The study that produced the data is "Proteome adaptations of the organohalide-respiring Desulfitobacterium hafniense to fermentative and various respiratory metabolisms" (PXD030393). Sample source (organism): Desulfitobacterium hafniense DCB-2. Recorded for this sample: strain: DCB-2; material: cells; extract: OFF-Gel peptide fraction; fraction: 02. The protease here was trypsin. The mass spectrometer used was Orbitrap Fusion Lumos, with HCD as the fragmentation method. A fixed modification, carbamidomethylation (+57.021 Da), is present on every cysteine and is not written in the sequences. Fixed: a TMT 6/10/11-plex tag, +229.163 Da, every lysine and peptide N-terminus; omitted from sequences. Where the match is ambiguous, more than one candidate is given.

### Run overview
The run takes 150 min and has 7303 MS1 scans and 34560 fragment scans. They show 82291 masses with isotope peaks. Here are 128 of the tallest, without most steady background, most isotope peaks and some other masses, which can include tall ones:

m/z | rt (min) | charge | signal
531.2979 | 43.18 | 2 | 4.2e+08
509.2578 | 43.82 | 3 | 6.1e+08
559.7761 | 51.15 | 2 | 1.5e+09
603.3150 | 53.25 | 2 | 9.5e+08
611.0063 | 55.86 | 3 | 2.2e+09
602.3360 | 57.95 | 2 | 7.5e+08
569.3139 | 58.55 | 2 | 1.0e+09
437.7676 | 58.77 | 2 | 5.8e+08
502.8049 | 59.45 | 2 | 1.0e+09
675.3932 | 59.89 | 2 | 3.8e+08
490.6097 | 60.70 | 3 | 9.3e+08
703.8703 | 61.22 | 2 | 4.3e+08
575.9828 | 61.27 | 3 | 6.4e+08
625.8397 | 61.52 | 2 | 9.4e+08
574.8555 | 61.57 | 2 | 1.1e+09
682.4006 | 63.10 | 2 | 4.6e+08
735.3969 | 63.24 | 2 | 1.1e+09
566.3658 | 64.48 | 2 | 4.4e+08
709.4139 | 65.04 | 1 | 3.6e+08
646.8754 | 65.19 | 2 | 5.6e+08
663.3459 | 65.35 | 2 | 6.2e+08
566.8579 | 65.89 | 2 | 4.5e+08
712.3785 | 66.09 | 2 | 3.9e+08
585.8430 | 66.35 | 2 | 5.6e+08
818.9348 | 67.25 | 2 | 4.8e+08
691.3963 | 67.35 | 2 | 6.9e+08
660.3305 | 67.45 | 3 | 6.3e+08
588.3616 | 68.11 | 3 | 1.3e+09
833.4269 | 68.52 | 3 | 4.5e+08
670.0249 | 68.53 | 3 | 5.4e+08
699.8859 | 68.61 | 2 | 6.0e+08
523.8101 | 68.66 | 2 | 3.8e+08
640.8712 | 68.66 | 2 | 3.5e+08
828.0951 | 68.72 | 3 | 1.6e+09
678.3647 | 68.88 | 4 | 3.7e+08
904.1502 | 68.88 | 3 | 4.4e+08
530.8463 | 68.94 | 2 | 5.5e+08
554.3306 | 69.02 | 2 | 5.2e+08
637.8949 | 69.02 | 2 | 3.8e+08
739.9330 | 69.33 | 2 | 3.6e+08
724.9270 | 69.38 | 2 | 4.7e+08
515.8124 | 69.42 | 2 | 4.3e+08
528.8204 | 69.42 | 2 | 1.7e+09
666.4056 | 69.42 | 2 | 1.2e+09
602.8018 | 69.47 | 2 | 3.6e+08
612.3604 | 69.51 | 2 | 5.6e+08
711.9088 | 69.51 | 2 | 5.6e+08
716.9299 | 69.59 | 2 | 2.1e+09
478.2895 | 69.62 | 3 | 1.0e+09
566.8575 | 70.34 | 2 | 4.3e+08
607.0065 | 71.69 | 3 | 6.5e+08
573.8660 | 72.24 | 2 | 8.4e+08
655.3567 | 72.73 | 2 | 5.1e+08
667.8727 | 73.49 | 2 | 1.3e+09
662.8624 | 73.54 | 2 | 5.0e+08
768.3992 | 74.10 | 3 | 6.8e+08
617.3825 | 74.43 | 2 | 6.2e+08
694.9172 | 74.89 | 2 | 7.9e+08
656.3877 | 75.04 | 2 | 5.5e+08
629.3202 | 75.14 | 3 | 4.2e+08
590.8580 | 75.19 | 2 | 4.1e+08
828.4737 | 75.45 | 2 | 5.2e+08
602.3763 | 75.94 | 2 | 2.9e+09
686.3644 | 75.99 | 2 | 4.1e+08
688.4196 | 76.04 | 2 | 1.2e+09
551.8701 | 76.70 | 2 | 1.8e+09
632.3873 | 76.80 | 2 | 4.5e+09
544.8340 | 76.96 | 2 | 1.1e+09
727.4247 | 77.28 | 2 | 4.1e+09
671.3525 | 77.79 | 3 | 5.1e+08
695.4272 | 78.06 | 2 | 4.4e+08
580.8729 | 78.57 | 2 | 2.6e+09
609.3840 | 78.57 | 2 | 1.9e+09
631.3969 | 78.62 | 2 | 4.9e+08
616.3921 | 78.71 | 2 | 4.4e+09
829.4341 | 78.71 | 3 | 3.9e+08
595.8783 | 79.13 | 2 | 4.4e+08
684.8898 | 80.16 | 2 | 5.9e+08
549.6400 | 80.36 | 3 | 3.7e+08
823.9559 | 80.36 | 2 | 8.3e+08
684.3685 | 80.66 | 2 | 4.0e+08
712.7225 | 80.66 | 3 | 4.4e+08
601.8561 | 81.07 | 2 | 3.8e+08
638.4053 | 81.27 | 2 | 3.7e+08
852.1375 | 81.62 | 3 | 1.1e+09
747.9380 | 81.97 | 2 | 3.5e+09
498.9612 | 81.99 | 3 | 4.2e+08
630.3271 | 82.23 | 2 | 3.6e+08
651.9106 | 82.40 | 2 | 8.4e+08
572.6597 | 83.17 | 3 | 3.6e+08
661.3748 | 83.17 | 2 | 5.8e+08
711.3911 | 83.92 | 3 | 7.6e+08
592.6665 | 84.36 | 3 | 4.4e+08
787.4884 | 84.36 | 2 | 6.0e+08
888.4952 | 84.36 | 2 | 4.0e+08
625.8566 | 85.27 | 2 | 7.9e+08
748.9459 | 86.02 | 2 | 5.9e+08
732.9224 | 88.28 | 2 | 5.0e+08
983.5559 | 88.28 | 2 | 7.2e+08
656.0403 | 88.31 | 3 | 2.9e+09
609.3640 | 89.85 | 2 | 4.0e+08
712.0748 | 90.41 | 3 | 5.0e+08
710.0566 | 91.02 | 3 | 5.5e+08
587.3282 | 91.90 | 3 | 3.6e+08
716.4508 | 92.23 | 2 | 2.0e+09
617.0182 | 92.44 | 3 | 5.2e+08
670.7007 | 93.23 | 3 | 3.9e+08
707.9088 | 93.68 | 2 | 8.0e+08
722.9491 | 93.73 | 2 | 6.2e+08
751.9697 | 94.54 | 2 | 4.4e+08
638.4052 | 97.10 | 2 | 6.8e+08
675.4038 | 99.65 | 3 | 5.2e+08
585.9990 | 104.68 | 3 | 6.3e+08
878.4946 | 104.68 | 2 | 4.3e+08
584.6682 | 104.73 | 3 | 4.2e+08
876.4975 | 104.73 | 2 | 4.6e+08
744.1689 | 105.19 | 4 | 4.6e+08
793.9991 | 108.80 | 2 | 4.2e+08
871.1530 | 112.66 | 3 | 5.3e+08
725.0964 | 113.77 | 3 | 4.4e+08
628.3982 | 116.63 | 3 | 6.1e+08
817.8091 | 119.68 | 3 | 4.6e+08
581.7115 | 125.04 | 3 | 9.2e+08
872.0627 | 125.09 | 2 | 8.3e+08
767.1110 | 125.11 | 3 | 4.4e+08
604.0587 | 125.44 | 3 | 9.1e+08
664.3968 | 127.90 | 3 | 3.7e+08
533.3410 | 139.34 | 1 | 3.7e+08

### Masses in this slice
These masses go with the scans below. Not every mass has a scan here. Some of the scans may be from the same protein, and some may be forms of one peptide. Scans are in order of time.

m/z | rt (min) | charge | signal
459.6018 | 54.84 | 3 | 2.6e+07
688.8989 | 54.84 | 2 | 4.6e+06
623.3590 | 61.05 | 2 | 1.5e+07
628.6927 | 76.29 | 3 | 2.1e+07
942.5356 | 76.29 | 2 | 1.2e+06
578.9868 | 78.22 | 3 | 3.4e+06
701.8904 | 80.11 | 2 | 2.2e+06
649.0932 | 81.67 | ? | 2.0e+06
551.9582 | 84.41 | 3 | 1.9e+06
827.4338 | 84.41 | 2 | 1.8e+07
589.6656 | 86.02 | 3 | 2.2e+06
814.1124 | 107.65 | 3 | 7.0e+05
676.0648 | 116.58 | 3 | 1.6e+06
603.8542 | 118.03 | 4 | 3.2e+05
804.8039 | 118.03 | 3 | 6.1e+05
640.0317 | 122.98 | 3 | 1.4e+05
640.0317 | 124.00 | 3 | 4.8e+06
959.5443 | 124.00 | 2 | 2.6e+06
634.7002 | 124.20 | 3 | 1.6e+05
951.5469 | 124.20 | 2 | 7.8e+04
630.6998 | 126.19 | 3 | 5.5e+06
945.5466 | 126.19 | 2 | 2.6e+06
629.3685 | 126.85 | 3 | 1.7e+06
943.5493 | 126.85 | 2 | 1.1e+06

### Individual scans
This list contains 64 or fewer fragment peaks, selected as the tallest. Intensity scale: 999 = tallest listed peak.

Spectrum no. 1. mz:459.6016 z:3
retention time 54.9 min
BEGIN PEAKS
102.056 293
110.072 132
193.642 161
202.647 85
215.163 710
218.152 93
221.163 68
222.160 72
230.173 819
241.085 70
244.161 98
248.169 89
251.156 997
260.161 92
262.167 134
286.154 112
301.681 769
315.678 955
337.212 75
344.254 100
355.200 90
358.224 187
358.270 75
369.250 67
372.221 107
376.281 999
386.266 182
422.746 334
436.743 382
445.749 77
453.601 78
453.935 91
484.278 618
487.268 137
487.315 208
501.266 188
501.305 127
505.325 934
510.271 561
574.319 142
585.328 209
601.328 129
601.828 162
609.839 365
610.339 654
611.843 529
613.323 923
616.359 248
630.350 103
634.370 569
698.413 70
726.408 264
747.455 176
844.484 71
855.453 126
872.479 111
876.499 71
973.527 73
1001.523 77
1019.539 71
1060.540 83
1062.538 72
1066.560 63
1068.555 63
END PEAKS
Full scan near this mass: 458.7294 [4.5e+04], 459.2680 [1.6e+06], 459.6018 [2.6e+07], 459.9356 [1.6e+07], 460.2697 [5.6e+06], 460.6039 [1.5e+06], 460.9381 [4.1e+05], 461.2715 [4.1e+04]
Likeliest peptide: RDELEEK
Estimated probability: 99%
Close rivals: none
Protein: Peptide chain release factor 1 (prfA, B8FZ76)
Labelled peaks: {"376.281": "y(1)", "251.156": "b(2)²⁺", "315.678": "b(3)²⁺", "505.325": "y(2)", "613.323": "b(3)-NH3", "230.173": "cleaved tag", "484.278": "b(2)-NH3", "634.370": "y(3)", "436.743": "b(5)²⁺", "102.056": "immonium E", "726.408": "b(4)-NH3", "616.359": "y(3)-H2O", "487.315": "y(2)-H2O", "501.266": "b(6)²⁺", "747.455": "y(4)", "193.642": "b(1)²⁺", "501.305": "b(2)", "855.453": "b(5)-NH3", "872.479": "b(5)", "372.221": "b(4)²⁺", "630.350": "b(3)", "244.161": "y(2)-H2O²⁺", "453.935": "parent-H2O³⁺+i", "453.601": "parent-H2O³⁺", "1001.523": "b(6)", "358.270": "y(1)-H2O", "973.527": "a(6)", "876.499": "y(5)", "844.484": "a(5)"}

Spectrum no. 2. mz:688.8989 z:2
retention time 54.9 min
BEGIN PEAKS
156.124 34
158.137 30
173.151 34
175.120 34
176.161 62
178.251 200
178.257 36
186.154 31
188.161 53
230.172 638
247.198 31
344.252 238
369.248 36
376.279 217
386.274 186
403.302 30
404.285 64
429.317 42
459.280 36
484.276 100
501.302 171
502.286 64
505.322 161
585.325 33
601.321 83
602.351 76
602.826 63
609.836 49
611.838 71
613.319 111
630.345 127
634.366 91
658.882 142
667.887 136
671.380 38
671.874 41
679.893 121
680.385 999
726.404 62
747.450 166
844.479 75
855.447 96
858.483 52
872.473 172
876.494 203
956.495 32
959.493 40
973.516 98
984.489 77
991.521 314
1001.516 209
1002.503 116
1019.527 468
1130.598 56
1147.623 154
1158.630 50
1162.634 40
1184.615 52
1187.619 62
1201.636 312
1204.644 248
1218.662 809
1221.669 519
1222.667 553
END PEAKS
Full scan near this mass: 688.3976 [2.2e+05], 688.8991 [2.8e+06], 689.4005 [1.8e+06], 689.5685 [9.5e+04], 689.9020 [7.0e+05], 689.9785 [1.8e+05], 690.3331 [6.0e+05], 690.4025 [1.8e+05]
Same neutral mass as scan 1, in a different charge state and at about the same time. Recurring here: scan 1's b(3), b(5), b(6), y(1), y(2), y(3), y(4) and y(5).
Likeliest peptide: RDELEEK
Estimated probability: 99%
Close rivals: none
Protein: Peptide chain release factor 1 (prfA, B8FZ76)
Labelled peaks: {"680.385": "parent-NH3²⁺", "230.172": "cleaved tag", "991.521": "y(6)", "376.279": "y(1)", "1001.516": "b(6)", "876.494": "y(5)", "386.274": "b(1)", "872.473": "b(5)", "501.302": "b(2)", "747.450": "y(4)", "505.322": "y(2)", "630.345": "b(3)", "679.893": "parent-H2O²⁺", "613.319": "b(3)-NH3", "484.276": "b(2)-NH3", "973.516": "y(6)-H2O", "855.447": "b(5)-NH3", "634.366": "y(3)", "984.489": "b(6)-NH3", "602.351": "a(3)", "844.479": "a(5)", "726.404": "b(4)-NH3", "858.483": "y(5)-H2O"}

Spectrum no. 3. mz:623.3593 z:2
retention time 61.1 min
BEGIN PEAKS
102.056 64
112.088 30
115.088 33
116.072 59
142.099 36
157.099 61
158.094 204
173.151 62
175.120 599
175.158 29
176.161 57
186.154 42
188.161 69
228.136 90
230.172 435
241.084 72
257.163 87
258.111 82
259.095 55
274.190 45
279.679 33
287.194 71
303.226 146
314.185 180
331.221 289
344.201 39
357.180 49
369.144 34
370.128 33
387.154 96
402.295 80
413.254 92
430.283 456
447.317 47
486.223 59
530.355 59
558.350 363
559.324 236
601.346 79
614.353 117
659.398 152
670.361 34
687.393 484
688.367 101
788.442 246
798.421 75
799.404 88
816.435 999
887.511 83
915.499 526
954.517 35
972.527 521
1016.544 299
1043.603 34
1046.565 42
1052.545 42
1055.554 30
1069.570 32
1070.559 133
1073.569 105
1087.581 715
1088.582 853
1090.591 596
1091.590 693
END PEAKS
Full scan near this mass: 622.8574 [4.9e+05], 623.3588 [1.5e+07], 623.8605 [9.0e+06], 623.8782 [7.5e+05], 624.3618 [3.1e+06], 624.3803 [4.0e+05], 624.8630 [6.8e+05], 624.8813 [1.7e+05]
Likeliest peptide: TVQEEVGVR
Estimated probability: 99%
Close rivals: none
Protein: Peptidase M42 family protein (Dhaf_2766, B8FX71)
Labelled peaks: {"816.435": "b(5)", "175.120": "y(1)", "915.499": "b(6)", "972.527": "b(7)", "687.393": "b(4)", "230.172": "cleaved tag", "558.350": "b(3)", "331.221": "b(1)", "788.442": "a(5)", "559.324": "y(5)", "158.094": "y(1)-NH3", "314.185": "y(3)-NH3", "659.398": "a(4)", "303.226": "a(1)", "614.353": "parent-H2O²⁺", "688.367": "y(6)", "387.154": "internal-QEE", "413.254": "y(4)-NH3", "228.136": "internal-VQ", "799.404": "b(5)-NH3", "257.163": "y(2)-NH3", "887.511": "a(6)", "258.111": "internal-QE", "402.295": "a(2)", "798.421": "b(5)-H2O", "241.084": "internal-EE-H2O", "102.056": "immonium E", "157.099": "internal-VG", "486.223": "internal-VQEE", "530.355": "a(3)", "259.095": "internal-EE", "357.180": "internal-VQE", "274.190": "y(2)", "954.517": "b(7)-H2O", "369.144": "internal-QEE-H2O", "670.361": "b(4)-NH3", "112.088": "immonium R-NH3"}

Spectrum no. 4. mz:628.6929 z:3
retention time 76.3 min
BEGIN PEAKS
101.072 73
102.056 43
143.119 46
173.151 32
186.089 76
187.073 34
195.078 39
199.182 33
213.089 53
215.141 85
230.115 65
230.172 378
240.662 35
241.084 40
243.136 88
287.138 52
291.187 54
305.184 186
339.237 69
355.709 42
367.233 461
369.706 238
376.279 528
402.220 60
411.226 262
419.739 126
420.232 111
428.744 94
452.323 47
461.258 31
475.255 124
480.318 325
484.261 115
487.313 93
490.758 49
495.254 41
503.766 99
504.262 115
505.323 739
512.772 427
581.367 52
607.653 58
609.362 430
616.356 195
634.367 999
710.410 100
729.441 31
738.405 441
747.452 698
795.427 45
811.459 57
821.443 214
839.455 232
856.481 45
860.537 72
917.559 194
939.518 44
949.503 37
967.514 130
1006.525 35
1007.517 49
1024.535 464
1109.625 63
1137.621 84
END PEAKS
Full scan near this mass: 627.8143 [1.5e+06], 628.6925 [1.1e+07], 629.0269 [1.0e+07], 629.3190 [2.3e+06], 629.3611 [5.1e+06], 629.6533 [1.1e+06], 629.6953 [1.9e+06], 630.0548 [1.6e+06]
Likeliest peptide: HLEETQGLLEEK
Estimated probability: 99%
Close rivals: none
Protein: Peptide chain release factor 1 (prfA, B8FZ76)
Labelled peaks: {"634.367": "y(3)", "505.323": "y(2)", "747.452": "y(4)", "376.279": "y(1)", "1024.535": "b(7)", "367.233": "b(1)", "738.405": "b(4)", "609.362": "b(3)", "512.772": "b(7)²⁺", "230.172": "cleaved tag", "480.318": "b(2)", "411.226": "b(5)-H2O²⁺", "369.706": "b(4)²⁺", "839.455": "b(5)", "821.443": "b(5)-H2O", "616.356": "y(3)-H2O", "917.559": "y(6)", "305.184": "b(3)²⁺", "967.514": "b(6)", "475.255": "b(6)-H2O²⁺", "504.262": "b(7)-NH3²⁺", "484.261": "b(6)²⁺", "420.232": "b(5)²⁺", "710.410": "a(4)", "503.766": "b(7)-H2O²⁺", "487.313": "y(2)-H2O", "243.136": "internal-LE", "215.141": "internal-LE-CO", "1137.621": "b(8)", "186.089": "internal-QG", "101.072": "immonium Q", "860.537": "y(5)", "339.237": "a(1)", "230.115": "internal-TQ", "1109.625": "a(8)", "811.459": "a(5)", "581.367": "a(3)", "287.138": "internal-TQG", "1007.517": "b(7)-NH3", "452.323": "a(2)", "939.518": "a(6)", "102.056": "immonium E", "949.503": "b(6)-H2O", "240.662": "b(2)²⁺", "1006.525": "b(7)-H2O", "729.441": "y(4)-H2O"}

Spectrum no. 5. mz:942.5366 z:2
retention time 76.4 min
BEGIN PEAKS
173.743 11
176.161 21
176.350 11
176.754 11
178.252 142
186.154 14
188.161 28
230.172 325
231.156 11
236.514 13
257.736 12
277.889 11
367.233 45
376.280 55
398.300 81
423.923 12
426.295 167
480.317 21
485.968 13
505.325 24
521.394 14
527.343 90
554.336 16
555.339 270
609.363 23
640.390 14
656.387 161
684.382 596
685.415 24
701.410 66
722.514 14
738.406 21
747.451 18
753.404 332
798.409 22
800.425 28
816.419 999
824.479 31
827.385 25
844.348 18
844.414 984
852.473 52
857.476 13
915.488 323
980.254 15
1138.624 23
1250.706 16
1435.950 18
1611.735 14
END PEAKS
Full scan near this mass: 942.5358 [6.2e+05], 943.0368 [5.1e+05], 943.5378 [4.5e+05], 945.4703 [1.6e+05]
Same neutral mass as scan 4, at another charge and at about the same time. The peaks in common include scan 4's b(1), b(2), b(3), b(4), y(1), y(2) and y(4).
Likeliest peptide: HLEETQGLLEEK
Estimated probability: 90%
Close rivals: none
Protein: Peptide chain release factor 1 (prfA, B8FZ76)
Labelled peaks: {"230.172": "cleaved tag", "376.280": "y(1)", "367.233": "b(1)", "505.325": "y(2)", "609.363": "b(3)", "738.406": "b(4)", "480.317": "b(2)", "747.451": "y(4)", "1250.706": "b(9)"}

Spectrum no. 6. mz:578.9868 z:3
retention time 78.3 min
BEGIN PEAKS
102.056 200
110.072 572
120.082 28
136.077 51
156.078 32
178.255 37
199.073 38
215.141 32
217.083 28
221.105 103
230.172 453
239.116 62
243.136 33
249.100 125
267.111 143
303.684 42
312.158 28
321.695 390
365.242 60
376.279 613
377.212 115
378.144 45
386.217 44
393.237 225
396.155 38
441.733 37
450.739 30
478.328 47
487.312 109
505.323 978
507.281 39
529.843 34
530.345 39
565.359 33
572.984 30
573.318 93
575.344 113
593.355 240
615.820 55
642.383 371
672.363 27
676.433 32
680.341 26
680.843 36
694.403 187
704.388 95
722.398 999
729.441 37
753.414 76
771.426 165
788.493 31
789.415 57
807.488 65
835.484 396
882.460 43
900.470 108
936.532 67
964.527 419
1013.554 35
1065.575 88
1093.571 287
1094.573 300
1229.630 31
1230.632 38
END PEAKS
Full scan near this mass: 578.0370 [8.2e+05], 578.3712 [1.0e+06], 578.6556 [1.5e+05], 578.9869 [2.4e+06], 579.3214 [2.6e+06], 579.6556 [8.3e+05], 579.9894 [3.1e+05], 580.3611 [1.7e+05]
Likeliest peptide: YLSELEEHEK
Estimated probability: 99%
Close rivals: none
Protein: histidine kinase (Dhaf_1231, B8G173)
Labelled peaks: {"722.398": "b(4)", "505.323": "y(2)", "376.279": "y(1)", "110.072": "immonium H", "230.172": "cleaved tag", "964.527": "b(6)", "835.484": "b(5)", "321.695": "y(3)²⁺", "642.383": "y(3)", "1094.573": "b(7)+i", "1093.571": "b(7)", "593.355": "b(3)", "393.237": "b(1)", "102.056": "immonium E", "694.403": "a(4)", "771.426": "y(4)", "267.111": "internal-EH", "249.100": "internal-EH-H2O", "377.212": "y(4)-H2O²⁺", "575.344": "b(3)-H2O", "487.312": "y(2)-H2O", "900.470": "y(5)", "704.388": "b(4)-H2O", "1065.575": "a(7)", "753.414": "y(4)-H2O", "936.532": "a(6)", "807.488": "a(5)", "239.116": "internal-EH-CO", "365.242": "a(1)", "615.820": "b(8)²⁺", "136.077": "immonium Y", "478.328": "a(2)", "378.144": "internal-EEH-H2O", "386.217": "y(4)²⁺", "882.460": "y(5)-H2O", "507.281": "y(6)²⁺", "1230.632": "b(8)", "396.155": "internal-EEH", "199.073": "internal-SE-H2O", "441.733": "y(5)-H2O²⁺", "680.843": "b(9)²⁺+i", "1013.554": "y(6)", "243.136": "internal-EL", "565.359": "a(3)", "215.141": "internal-EL-CO", "1229.630": "y(8)", "572.984": "parent-H2O³⁺", "450.739": "y(5)²⁺", "217.083": "internal-SE", "680.341": "b(9)²⁺"}

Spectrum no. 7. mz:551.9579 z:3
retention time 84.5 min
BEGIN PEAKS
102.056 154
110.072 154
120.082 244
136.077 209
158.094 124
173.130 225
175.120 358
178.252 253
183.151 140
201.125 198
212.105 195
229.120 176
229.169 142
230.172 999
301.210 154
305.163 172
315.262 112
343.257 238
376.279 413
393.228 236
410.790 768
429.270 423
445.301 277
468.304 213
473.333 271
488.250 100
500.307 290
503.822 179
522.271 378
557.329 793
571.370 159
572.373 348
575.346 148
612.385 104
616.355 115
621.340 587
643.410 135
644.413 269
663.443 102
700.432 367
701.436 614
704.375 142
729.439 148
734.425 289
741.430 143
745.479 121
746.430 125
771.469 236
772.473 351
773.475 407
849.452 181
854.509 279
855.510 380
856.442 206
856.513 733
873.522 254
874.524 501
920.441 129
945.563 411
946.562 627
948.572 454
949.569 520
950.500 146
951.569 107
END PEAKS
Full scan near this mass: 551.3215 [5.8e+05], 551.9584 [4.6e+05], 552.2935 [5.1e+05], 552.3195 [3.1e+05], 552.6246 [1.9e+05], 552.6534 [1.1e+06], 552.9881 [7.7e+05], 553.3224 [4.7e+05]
Likeliest peptide: AQAGM(+15.99)TDIVEAFR
Estimated probability: 99%
Close rivals: none
Protein: Peptide chain release factor 1 (prfA, B8FZ76)
Labelled peaks: {"230.172": "cleaved tag", "557.329": "b(4)", "621.340": "y(5)", "429.270": "b(2)", "522.271": "y(4)", "175.120": "y(1)", "500.307": "b(3)", "734.425": "y(6)", "120.082": "immonium F", "393.228": "y(3)", "856.442": "b(7)-CH4SO", "849.452": "y(7)", "305.163": "y(2)-NH3", "301.210": "b(1)", "102.056": "immonium E", "950.500": "y(8)", "920.441": "b(7)", "158.094": "y(1)-NH3"}

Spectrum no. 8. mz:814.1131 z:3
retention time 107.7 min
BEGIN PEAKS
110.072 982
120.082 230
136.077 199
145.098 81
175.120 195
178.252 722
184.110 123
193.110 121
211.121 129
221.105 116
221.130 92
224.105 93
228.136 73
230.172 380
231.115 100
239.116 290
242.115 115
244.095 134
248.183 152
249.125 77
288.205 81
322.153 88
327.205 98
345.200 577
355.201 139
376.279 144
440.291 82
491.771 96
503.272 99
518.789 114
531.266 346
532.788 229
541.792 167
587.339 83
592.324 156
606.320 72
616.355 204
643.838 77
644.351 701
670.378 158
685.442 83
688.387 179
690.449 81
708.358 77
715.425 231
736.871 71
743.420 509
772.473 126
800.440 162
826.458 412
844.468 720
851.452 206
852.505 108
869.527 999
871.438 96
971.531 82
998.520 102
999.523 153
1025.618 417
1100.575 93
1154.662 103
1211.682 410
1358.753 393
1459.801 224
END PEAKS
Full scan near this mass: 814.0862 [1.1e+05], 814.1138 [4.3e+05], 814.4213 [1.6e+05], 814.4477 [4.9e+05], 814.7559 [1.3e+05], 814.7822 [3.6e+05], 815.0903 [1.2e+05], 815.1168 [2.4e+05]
Likeliest peptide: N(+0.98)GELVTHTFGEGVPSGLLNLR
Estimated probability: 99%
Close rivals: none
Protein: histidine kinase (Dhaf_1231, B8G173)
Labelled peaks: {"869.527": "y(8)", "110.072": "immonium H", "844.468": "b(6)", "644.351": "b(4)", "345.200": "b(1)", "743.420": "b(5)", "1025.618": "y(10)", "826.458": "b(6)-H2O", "1211.682": "y(12)", "1358.753": "y(13)", "230.172": "cleaved tag", "531.266": "b(3)", "239.116": "internal-TH", "715.425": "a(5)", "120.082": "immonium F", "532.788": "b(8)-H2O²⁺", "1459.801": "y(14)", "616.355": "a(4)", "175.120": "y(1)", "541.792": "b(8)²⁺", "355.201": "internal-PSGL", "244.095": "internal-GEG", "211.121": "internal-TH-CO", "772.473": "y(7)", "221.105": "internal-TH-H2O", "242.115": "internal-PSG", "852.505": "y(8)-NH3", "1154.662": "y(11)", "231.115": "internal-TF-H2O", "503.272": "a(3)", "224.105": "internal-PSG-H2O", "221.130": "internal-TF-CO", "685.442": "y(6)", "288.205": "y(2)", "249.125": "internal-TF", "708.358": "b(11)²⁺", "643.838": "b(10)²⁺", "228.136": "internal-LN", "606.320": "b(9)-H2O²⁺", "736.871": "b(12)²⁺"}

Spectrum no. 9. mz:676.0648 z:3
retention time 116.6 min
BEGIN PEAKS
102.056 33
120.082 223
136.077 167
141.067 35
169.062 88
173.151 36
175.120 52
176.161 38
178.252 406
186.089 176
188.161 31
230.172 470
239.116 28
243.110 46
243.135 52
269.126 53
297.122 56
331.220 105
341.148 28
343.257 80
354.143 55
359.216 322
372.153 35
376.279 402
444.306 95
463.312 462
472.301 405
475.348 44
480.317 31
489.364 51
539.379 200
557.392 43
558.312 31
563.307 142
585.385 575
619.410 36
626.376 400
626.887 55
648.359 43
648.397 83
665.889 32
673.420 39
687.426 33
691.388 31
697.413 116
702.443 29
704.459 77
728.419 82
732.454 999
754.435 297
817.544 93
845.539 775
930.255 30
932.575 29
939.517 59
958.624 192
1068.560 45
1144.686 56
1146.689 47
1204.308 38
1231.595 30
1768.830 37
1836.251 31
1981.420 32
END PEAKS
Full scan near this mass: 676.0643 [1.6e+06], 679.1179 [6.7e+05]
Likeliest peptide: EIIFLIEGQGAYSK
Estimated probability: 99%
Close rivals: none
Protein: Peptide chain release factor 1 (prfA, B8FZ76)
Labelled peaks: {"732.454": "b(4)", "845.539": "b(5)", "585.385": "b(3)", "230.172": "cleaved tag", "463.312": "y(2)", "472.301": "b(2)", "376.279": "y(1)", "626.376": "y(3)", "359.216": "b(1)", "754.435": "y(5)", "120.082": "immonium F", "958.624": "b(6)", "186.089": "internal-GQ", "136.077": "immonium Y", "697.413": "y(4)", "331.220": "a(1)", "444.306": "a(2)", "817.544": "a(5)", "704.459": "a(4)", "939.517": "y(7)", "1144.686": "b(8)", "243.135": "internal-IE", "243.110": "internal-GQG", "1068.560": "y(8)", "557.392": "a(3)", "372.153": "internal-EGQG", "102.056": "immonium E"}

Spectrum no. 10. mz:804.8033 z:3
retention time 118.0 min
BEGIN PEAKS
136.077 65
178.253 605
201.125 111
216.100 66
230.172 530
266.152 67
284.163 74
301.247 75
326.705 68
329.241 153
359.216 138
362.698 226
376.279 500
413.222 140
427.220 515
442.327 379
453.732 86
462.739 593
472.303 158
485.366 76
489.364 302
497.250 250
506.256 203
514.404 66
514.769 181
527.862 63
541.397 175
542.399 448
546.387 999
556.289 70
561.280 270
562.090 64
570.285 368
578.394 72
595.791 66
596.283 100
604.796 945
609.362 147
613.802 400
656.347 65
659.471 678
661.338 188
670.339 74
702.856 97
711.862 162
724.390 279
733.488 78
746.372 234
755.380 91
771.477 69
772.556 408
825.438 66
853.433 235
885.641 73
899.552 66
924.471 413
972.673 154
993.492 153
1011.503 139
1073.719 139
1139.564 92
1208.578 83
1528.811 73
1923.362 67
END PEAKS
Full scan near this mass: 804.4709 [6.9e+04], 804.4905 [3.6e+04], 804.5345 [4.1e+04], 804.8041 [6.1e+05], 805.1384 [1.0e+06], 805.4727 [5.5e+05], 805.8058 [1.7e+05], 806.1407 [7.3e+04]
Likeliest peptide: ELHDEASQSLTSLILGLK
Estimated probability: 99%
Close rivals: none
Protein: histidine kinase (Dhaf_1231, B8G173)
Labelled peaks: {"546.387": "y(3)", "604.796": "b(9)-H2O²⁺", "659.471": "y(4)", "462.739": "b(6)²⁺", "230.172": "cleaved tag", "427.220": "b(5)²⁺", "376.279": "y(1)", "924.471": "b(6)", "772.556": "y(5)", "613.802": "b(9)²⁺", "570.285": "b(8)²⁺", "489.364": "y(2)", "724.390": "b(4)", "561.280": "b(8)-H2O²⁺", "497.250": "b(7)-H2O²⁺", "853.433": "b(5)", "362.698": "b(4)²⁺", "506.256": "b(7)²⁺", "661.338": "b(10)-H2O²⁺", "711.862": "b(11)-H2O²⁺", "472.303": "b(2)", "972.673": "y(7)", "993.492": "b(7)-H2O", "609.362": "b(3)", "1011.503": "b(7)", "1073.719": "y(8)", "359.216": "b(1)", "201.125": "internal-SL", "1139.564": "b(8)", "755.380": "b(12)-H2O²⁺", "453.732": "b(6)-H2O²⁺", "1208.578": "b(9)-H2O", "670.339": "b(10)²⁺", "885.641": "y(6)", "771.477": "y(13)-H2O²⁺", "825.438": "a(5)", "216.100": "internal-SQ"}

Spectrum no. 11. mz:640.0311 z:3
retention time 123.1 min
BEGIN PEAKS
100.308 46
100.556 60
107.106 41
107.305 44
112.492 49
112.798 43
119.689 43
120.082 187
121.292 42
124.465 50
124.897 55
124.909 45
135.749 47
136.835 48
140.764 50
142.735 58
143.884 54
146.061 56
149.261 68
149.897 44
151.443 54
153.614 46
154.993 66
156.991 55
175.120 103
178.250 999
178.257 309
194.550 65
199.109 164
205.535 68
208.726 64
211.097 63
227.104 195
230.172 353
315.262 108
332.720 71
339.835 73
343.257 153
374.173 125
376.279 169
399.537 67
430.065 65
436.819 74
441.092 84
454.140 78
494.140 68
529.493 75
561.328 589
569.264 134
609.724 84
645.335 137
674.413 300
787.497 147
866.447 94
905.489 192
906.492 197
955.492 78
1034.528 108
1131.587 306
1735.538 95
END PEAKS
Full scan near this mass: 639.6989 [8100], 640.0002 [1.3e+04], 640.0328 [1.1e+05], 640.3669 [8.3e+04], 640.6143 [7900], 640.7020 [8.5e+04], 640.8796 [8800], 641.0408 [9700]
Likeliest peptide: IW(+31.99)ILPEFIEQVNR
Estimated probability: 90%
Close rivals: none
Protein: Uncharacterized protein (Dhaf_0837, B8FX14)
Labelled peaks: {"561.328": "b(2)", "230.172": "cleaved tag", "1131.587": "y(9)", "674.413": "b(3)", "906.492": "y(7)+i", "905.489": "y(7)", "120.082": "immonium F", "343.257": "b(1)", "787.497": "b(4)", "645.335": "y(5)", "374.173": "internal-PEF", "1034.528": "y(8)", "315.262": "a(1)", "175.120": "y(1)"}

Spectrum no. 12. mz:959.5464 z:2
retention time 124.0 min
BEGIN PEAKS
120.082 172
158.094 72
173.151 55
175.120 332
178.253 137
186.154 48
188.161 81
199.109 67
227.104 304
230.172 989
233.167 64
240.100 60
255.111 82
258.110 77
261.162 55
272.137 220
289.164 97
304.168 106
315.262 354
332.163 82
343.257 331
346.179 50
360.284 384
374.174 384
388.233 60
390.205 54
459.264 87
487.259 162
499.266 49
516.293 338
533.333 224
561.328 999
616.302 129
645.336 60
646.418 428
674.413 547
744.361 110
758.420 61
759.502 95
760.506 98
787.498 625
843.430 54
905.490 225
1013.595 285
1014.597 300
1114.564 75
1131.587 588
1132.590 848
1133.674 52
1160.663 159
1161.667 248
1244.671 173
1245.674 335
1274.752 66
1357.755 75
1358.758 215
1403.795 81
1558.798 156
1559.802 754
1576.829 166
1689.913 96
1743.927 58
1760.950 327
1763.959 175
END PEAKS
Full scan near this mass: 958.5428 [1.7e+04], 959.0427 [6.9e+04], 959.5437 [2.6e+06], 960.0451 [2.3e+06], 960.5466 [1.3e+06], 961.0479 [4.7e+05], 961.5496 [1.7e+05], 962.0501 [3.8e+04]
Same neutral mass as scan 11, at another charge. The peaks in common include that scan's b(1), b(2), b(3), b(4), y(1), y(5), y(7) and y(9).
Likeliest peptide: IW(+31.99)ILPEFIEQVNR
Estimated probability: 90%
Close rivals: none
Protein: Uncharacterized protein (Dhaf_0837, B8FX14)
Labelled peaks: {"561.328": "b(2)", "230.172": "cleaved tag", "787.498": "b(4)", "1131.587": "y(9)", "674.413": "b(3)", "646.418": "a(3)", "374.174": "internal-PEF", "315.262": "a(1)", "516.293": "y(4)", "175.120": "y(1)", "343.257": "b(1)", "227.104": "internal-PE", "1014.597": "b(6)+i", "1013.595": "b(6)", "905.490": "y(7)", "533.333": "a(2)", "272.137": "y(2)-NH3", "1244.671": "y(10)", "120.082": "immonium F", "487.259": "internal-LPEF", "1160.663": "b(7)", "1558.798": "y(12)-NH3", "616.302": "internal-PEFIE", "744.361": "internal-PEFIEQ", "304.168": "internal-W(+31.99)I-CO", "289.164": "y(2)", "759.502": "a(4)", "332.163": "internal-W(+31.99)I", "258.110": "internal-EQ", "1114.564": "y(9)-NH3", "1357.755": "y(11)", "158.094": "y(1)-NH3", "199.109": "internal-PE-CO", "233.167": "internal-FI-CO", "758.420": "y(6)", "645.336": "y(5)", "240.100": "internal-EQ-H2O", "388.233": "y(3)", "261.162": "internal-FI", "390.205": "internal-EFI", "499.266": "y(4)-NH3"}

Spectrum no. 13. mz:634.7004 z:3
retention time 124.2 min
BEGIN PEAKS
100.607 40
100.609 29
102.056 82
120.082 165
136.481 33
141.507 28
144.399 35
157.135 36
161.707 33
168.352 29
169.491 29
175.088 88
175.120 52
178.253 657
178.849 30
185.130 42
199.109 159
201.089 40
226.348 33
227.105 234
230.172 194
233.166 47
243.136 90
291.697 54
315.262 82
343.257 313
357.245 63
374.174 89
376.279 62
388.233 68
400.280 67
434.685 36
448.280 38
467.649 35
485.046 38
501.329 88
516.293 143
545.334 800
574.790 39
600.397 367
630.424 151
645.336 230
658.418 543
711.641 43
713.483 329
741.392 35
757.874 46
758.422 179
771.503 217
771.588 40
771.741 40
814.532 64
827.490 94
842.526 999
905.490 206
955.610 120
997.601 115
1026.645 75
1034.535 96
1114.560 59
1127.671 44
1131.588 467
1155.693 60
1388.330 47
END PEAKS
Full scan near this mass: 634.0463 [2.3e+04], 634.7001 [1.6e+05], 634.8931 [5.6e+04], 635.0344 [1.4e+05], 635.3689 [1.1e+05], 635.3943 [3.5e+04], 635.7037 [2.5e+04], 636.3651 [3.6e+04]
Against scan 11, this peptide measures about 15.99 Da lighter. Recurring here: scan 11's b(1), y(1), y(5), y(7), y(8) and y(9). Shifted by that mass: scan 11's b(2) to 545.334, b(3) to 658.418, b(4) to 771.503.
Likeliest peptide: IW(+15.99)ILPEFIEQVNR
Estimated probability: 90%
Close rivals: none
Protein: Uncharacterized protein (Dhaf_0837, B8FX14)
Labelled peaks: {"545.334": "b(2)", "658.418": "b(3)", "1131.588": "y(9)", "343.257": "b(1)", "227.105": "internal-PE", "645.336": "y(5)", "771.503": "b(4)", "905.490": "y(7)", "230.172": "cleaved tag", "758.422": "y(6)", "120.082": "immonium F", "199.109": "internal-PE-CO", "630.424": "a(3)", "516.293": "y(4)", "997.601": "b(6)", "1034.535": "y(8)", "243.136": "internal-IE", "374.174": "internal-PEF", "102.056": "immonium E", "315.262": "a(1)", "388.233": "y(3)", "1114.560": "y(9)-NH3", "175.120": "y(1)", "741.392": "y(6)-NH3"}

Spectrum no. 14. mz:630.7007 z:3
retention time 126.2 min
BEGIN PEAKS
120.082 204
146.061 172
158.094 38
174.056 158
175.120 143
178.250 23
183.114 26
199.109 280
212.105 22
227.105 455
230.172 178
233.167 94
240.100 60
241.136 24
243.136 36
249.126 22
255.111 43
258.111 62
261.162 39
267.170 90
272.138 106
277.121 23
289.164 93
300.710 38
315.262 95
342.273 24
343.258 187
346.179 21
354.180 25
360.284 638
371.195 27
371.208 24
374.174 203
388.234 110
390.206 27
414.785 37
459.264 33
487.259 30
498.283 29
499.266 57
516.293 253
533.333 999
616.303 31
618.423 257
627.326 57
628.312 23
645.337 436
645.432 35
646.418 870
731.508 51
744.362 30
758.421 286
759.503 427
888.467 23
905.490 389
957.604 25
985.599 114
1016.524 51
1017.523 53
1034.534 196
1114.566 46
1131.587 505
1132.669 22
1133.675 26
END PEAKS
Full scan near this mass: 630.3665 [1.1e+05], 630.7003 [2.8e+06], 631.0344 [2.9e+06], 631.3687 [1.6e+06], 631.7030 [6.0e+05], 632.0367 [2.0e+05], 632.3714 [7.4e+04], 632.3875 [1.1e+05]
Compared with scan 13, the neutral mass is about 12.00 Da lighter. The peaks in common include scan 13's y(1), y(3), y(4), y(5), y(6), y(7), y(8) and y(9). Moved by the same mass: scan 13's b(2) to 533.333, b(3) to 646.418, b(4) to 759.503, b(6) to 985.599.
Likeliest peptide: IW(+3.99)ILPEFIEQVNR
Estimated probability: 90%
Close rivals: none
Protein: Uncharacterized protein (Dhaf_0837, B8FX14)
Labelled peaks: {"533.333": "b(2)", "646.418": "b(3)", "1131.587": "y(9)", "227.105": "internal-PE", "645.337": "y(5)", "759.503": "b(4)", "905.490": "y(7)", "758.421": "y(6)", "199.109": "internal-PE-CO", "618.423": "a(3)", "516.293": "y(4)", "120.082": "immonium F", "374.174": "internal-PEF", "1034.534": "y(8)", "343.258": "b(1)", "230.172": "cleaved tag", "175.120": "y(1)", "985.599": "b(6)", "388.234": "y(3)", "272.138": "y(2)-NH3", "315.262": "a(1)", "233.167": "internal-FI-CO", "289.164": "y(2)", "258.111": "internal-EQ", "240.100": "internal-EQ-H2O", "627.326": "y(5)-H2O", "499.266": "y(4)-NH3", "1017.523": "y(8)-H2O+i", "731.508": "a(4)", "1016.524": "y(8)-H2O", "1114.566": "y(9)-NH3", "261.162": "internal-FI", "158.094": "y(1)-NH3", "243.136": "internal-IE", "616.303": "internal-PEFIE", "744.362": "internal-PEFIEQ", "487.259": "internal-LPEF", "498.283": "y(4)-H2O", "390.206": "internal-EFI", "371.195": "internal-IEQ", "1133.675": "b(7)+i", "957.604": "a(6)", "371.208": "y(3)-NH3", "888.467": "y(7)-NH3", "628.312": "y(5)-NH3", "277.121": "internal-EF", "1132.669": "b(7)", "249.126": "internal-EF-CO"}

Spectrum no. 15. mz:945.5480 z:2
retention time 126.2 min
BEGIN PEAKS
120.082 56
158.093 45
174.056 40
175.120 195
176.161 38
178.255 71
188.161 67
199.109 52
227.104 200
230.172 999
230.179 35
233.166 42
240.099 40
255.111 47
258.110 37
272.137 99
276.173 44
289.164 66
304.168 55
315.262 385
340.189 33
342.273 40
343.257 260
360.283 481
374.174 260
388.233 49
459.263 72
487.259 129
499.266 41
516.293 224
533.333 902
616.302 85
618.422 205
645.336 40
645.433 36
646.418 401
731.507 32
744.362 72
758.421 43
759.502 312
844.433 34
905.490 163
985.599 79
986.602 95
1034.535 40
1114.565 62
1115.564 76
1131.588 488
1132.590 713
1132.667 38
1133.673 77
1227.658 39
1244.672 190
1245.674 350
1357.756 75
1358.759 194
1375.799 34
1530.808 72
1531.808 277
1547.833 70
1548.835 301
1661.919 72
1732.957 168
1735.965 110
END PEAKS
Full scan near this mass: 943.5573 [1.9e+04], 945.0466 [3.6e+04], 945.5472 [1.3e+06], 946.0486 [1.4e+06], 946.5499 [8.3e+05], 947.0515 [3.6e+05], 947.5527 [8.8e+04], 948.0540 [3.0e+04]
The same neutral mass as scan 14, in a different charge state and at about the same time. Recurring here: scan 14's y(2), y(3), y(4), y(5), y(6), y(7), y(8) and y(9).
Likeliest peptide: IW(+3.99)ILPEFIEQVNR
Estimated probability: 90%
Close rivals: none
Protein: Uncharacterized protein (Dhaf_0837, B8FX14)
Labelled peaks: {"230.172": "cleaved tag", "533.333": "b(2)", "1131.588": "y(9)", "646.418": "b(3)", "315.262": "a(1)", "759.502": "b(4)", "343.257": "b(1)", "374.174": "internal-PEF", "516.293": "y(4)", "618.422": "a(3)", "227.104": "internal-PE", "175.120": "y(1)", "1244.672": "y(10)", "905.490": "y(7)", "487.259": "internal-LPEF", "272.137": "y(2)-NH3", "986.602": "b(6)+i", "616.302": "internal-PEFIE", "985.599": "b(6)", "1115.564": "y(9)-NH3+i", "1357.756": "y(11)", "1530.808": "y(12)-NH3", "744.362": "internal-PEFIEQ", "1547.833": "y(12)", "289.164": "y(2)", "1114.565": "y(9)-NH3", "120.082": "immonium F", "304.168": "internal-W(+3.99)I", "199.109": "internal-PE-CO", "388.233": "y(3)", "158.093": "y(1)-NH3", "276.173": "internal-W(+3.99)I-CO", "758.421": "y(6)", "499.266": "y(4)-NH3", "645.336": "y(5)", "240.099": "internal-EQ-H2O", "1034.535": "y(8)", "1132.667": "b(7)", "258.110": "internal-EQ", "340.189": "internal-LPE", "731.507": "a(4)"}

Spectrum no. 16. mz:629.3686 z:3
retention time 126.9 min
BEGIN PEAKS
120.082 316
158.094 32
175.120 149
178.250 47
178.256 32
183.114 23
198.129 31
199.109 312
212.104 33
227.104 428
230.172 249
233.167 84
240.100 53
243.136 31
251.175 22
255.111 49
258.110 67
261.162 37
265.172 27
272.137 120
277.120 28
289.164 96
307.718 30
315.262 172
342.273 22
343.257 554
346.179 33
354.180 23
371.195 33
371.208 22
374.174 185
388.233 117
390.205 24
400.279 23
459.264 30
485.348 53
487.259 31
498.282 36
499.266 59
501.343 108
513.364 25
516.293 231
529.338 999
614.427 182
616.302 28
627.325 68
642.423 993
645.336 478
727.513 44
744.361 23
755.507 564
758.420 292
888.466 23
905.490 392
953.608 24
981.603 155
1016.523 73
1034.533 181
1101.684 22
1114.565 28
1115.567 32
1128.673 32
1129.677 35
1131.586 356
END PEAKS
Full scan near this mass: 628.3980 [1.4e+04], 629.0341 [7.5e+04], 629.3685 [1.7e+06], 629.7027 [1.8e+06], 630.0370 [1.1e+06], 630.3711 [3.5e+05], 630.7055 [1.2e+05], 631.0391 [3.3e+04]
Compared with scan 14, this peptide measures about 4.00 Da lighter. Recurring here: that scan's y(2), y(3), y(4), y(5), y(6), y(7), y(8) and y(9). Shifted by that mass: that scan's b(2) to 529.338, b(3) to 642.423, b(4) to 755.507, b(6) to 981.603, b(7) to 1128.673.
Likeliest peptide: IWILPEFIEQVNR
Estimated probability: 99%
Close rivals: none
Protein: Uncharacterized protein (Dhaf_0837, B8FX14)
Labelled peaks: {"529.338": "b(2)", "642.423": "b(3)", "755.507": "b(4)", "343.257": "b(1)", "645.336": "y(5)", "227.104": "internal-PE", "905.490": "y(7)", "1131.586": "y(9)", "120.082": "immonium F", "199.109": "internal-PE-CO", "758.420": "y(6)", "230.172": "cleaved tag", "516.293": "y(4)", "374.174": "internal-PEF", "614.427": "a(3)", "1034.533": "y(8)", "315.262": "a(1)", "981.603": "b(6)", "175.120": "y(1)", "272.137": "y(2)-NH3", "388.233": "y(3)", "501.343": "a(2)", "289.164": "y(2)", "233.167": "internal-FI-CO", "1016.523": "y(8)-H2O", "627.325": "y(5)-H2O", "258.110": "internal-EQ", "499.266": "y(4)-NH3", "240.100": "internal-EQ-H2O", "727.513": "a(4)", "261.162": "internal-FI", "498.282": "y(4)-H2O", "1129.677": "b(7)+i", "371.195": "internal-IEQ", "158.094": "y(1)-NH3", "1115.567": "y(9)-NH3+i", "1128.673": "b(7)", "487.259": "internal-LPEF", "243.136": "internal-IE", "616.302": "internal-PEFIE", "277.120": "internal-EF", "1114.565": "y(9)-NH3", "390.205": "internal-EFI", "953.608": "a(6)", "744.361": "internal-PEFIEQ", "888.466": "y(7)-NH3", "371.208": "y(3)-NH3"}

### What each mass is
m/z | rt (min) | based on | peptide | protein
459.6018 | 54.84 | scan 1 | RDELEEK | prfA
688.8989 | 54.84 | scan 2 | RDELEEK | prfA
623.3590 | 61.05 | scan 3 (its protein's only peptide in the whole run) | TVQEEVGVR | Peptidase M42 family protein (B8FX71) (rests on one peptide)
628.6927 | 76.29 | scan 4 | HLEETQGLLEEK | prfA
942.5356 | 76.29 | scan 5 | HLEETQGLLEEK | prfA
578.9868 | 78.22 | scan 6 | YLSELEEHEK | histidine kinase (B8G173)
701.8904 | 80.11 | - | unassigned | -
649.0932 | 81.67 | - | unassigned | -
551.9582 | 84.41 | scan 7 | AQAGM(+15.99)TDIVEAFR | prfA
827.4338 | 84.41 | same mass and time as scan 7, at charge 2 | AQAGM(+15.99)TDIVEAFR | prfA
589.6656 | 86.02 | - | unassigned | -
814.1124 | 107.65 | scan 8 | N(+0.98)GELVTHTFGEGVPSGLLNLR | histidine kinase (B8G173)
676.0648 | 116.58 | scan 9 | EIIFLIEGQGAYSK | prfA
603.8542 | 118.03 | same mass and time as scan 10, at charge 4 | ELHDEASQSLTSLILGLK | histidine kinase (B8G173)
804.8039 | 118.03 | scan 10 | ELHDEASQSLTSLILGLK | histidine kinase (B8G173)
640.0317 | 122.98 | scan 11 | IW(+31.99)ILPEFIEQVNR | Uncharacterized protein (B8FX14)
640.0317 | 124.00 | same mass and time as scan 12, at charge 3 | IW(+31.99)ILPEFIEQVNR | Uncharacterized protein (B8FX14)
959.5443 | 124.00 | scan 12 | IW(+31.99)ILPEFIEQVNR | Uncharacterized protein (B8FX14)
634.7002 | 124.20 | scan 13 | IW(+15.99)ILPEFIEQVNR | Uncharacterized protein (B8FX14)
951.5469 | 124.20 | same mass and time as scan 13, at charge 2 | IW(+15.99)ILPEFIEQVNR | Uncharacterized protein (B8FX14)
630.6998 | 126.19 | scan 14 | IW(+3.99)ILPEFIEQVNR | Uncharacterized protein (B8FX14)
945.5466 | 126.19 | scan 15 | IW(+3.99)ILPEFIEQVNR | Uncharacterized protein (B8FX14)
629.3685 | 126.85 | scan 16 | IWILPEFIEQVNR | Uncharacterized protein (B8FX14)
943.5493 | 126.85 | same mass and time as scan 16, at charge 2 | IWILPEFIEQVNR | Uncharacterized protein (B8FX14)

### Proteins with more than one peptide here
- Scans 1, 2, 4, 5, 7 and 9: 4 peptides of Peptide chain release factor 1 (prfA, B8FZ76). These scans cover residues 37-49, 57-68, 88-94 and 160-173 of its 355 residues.
- Scans 6, 8 and 10: 3 peptides of histidine kinase (Dhaf_1231, B8G173). These scans cover residues 101-121 and 286-313 of its 482 residues.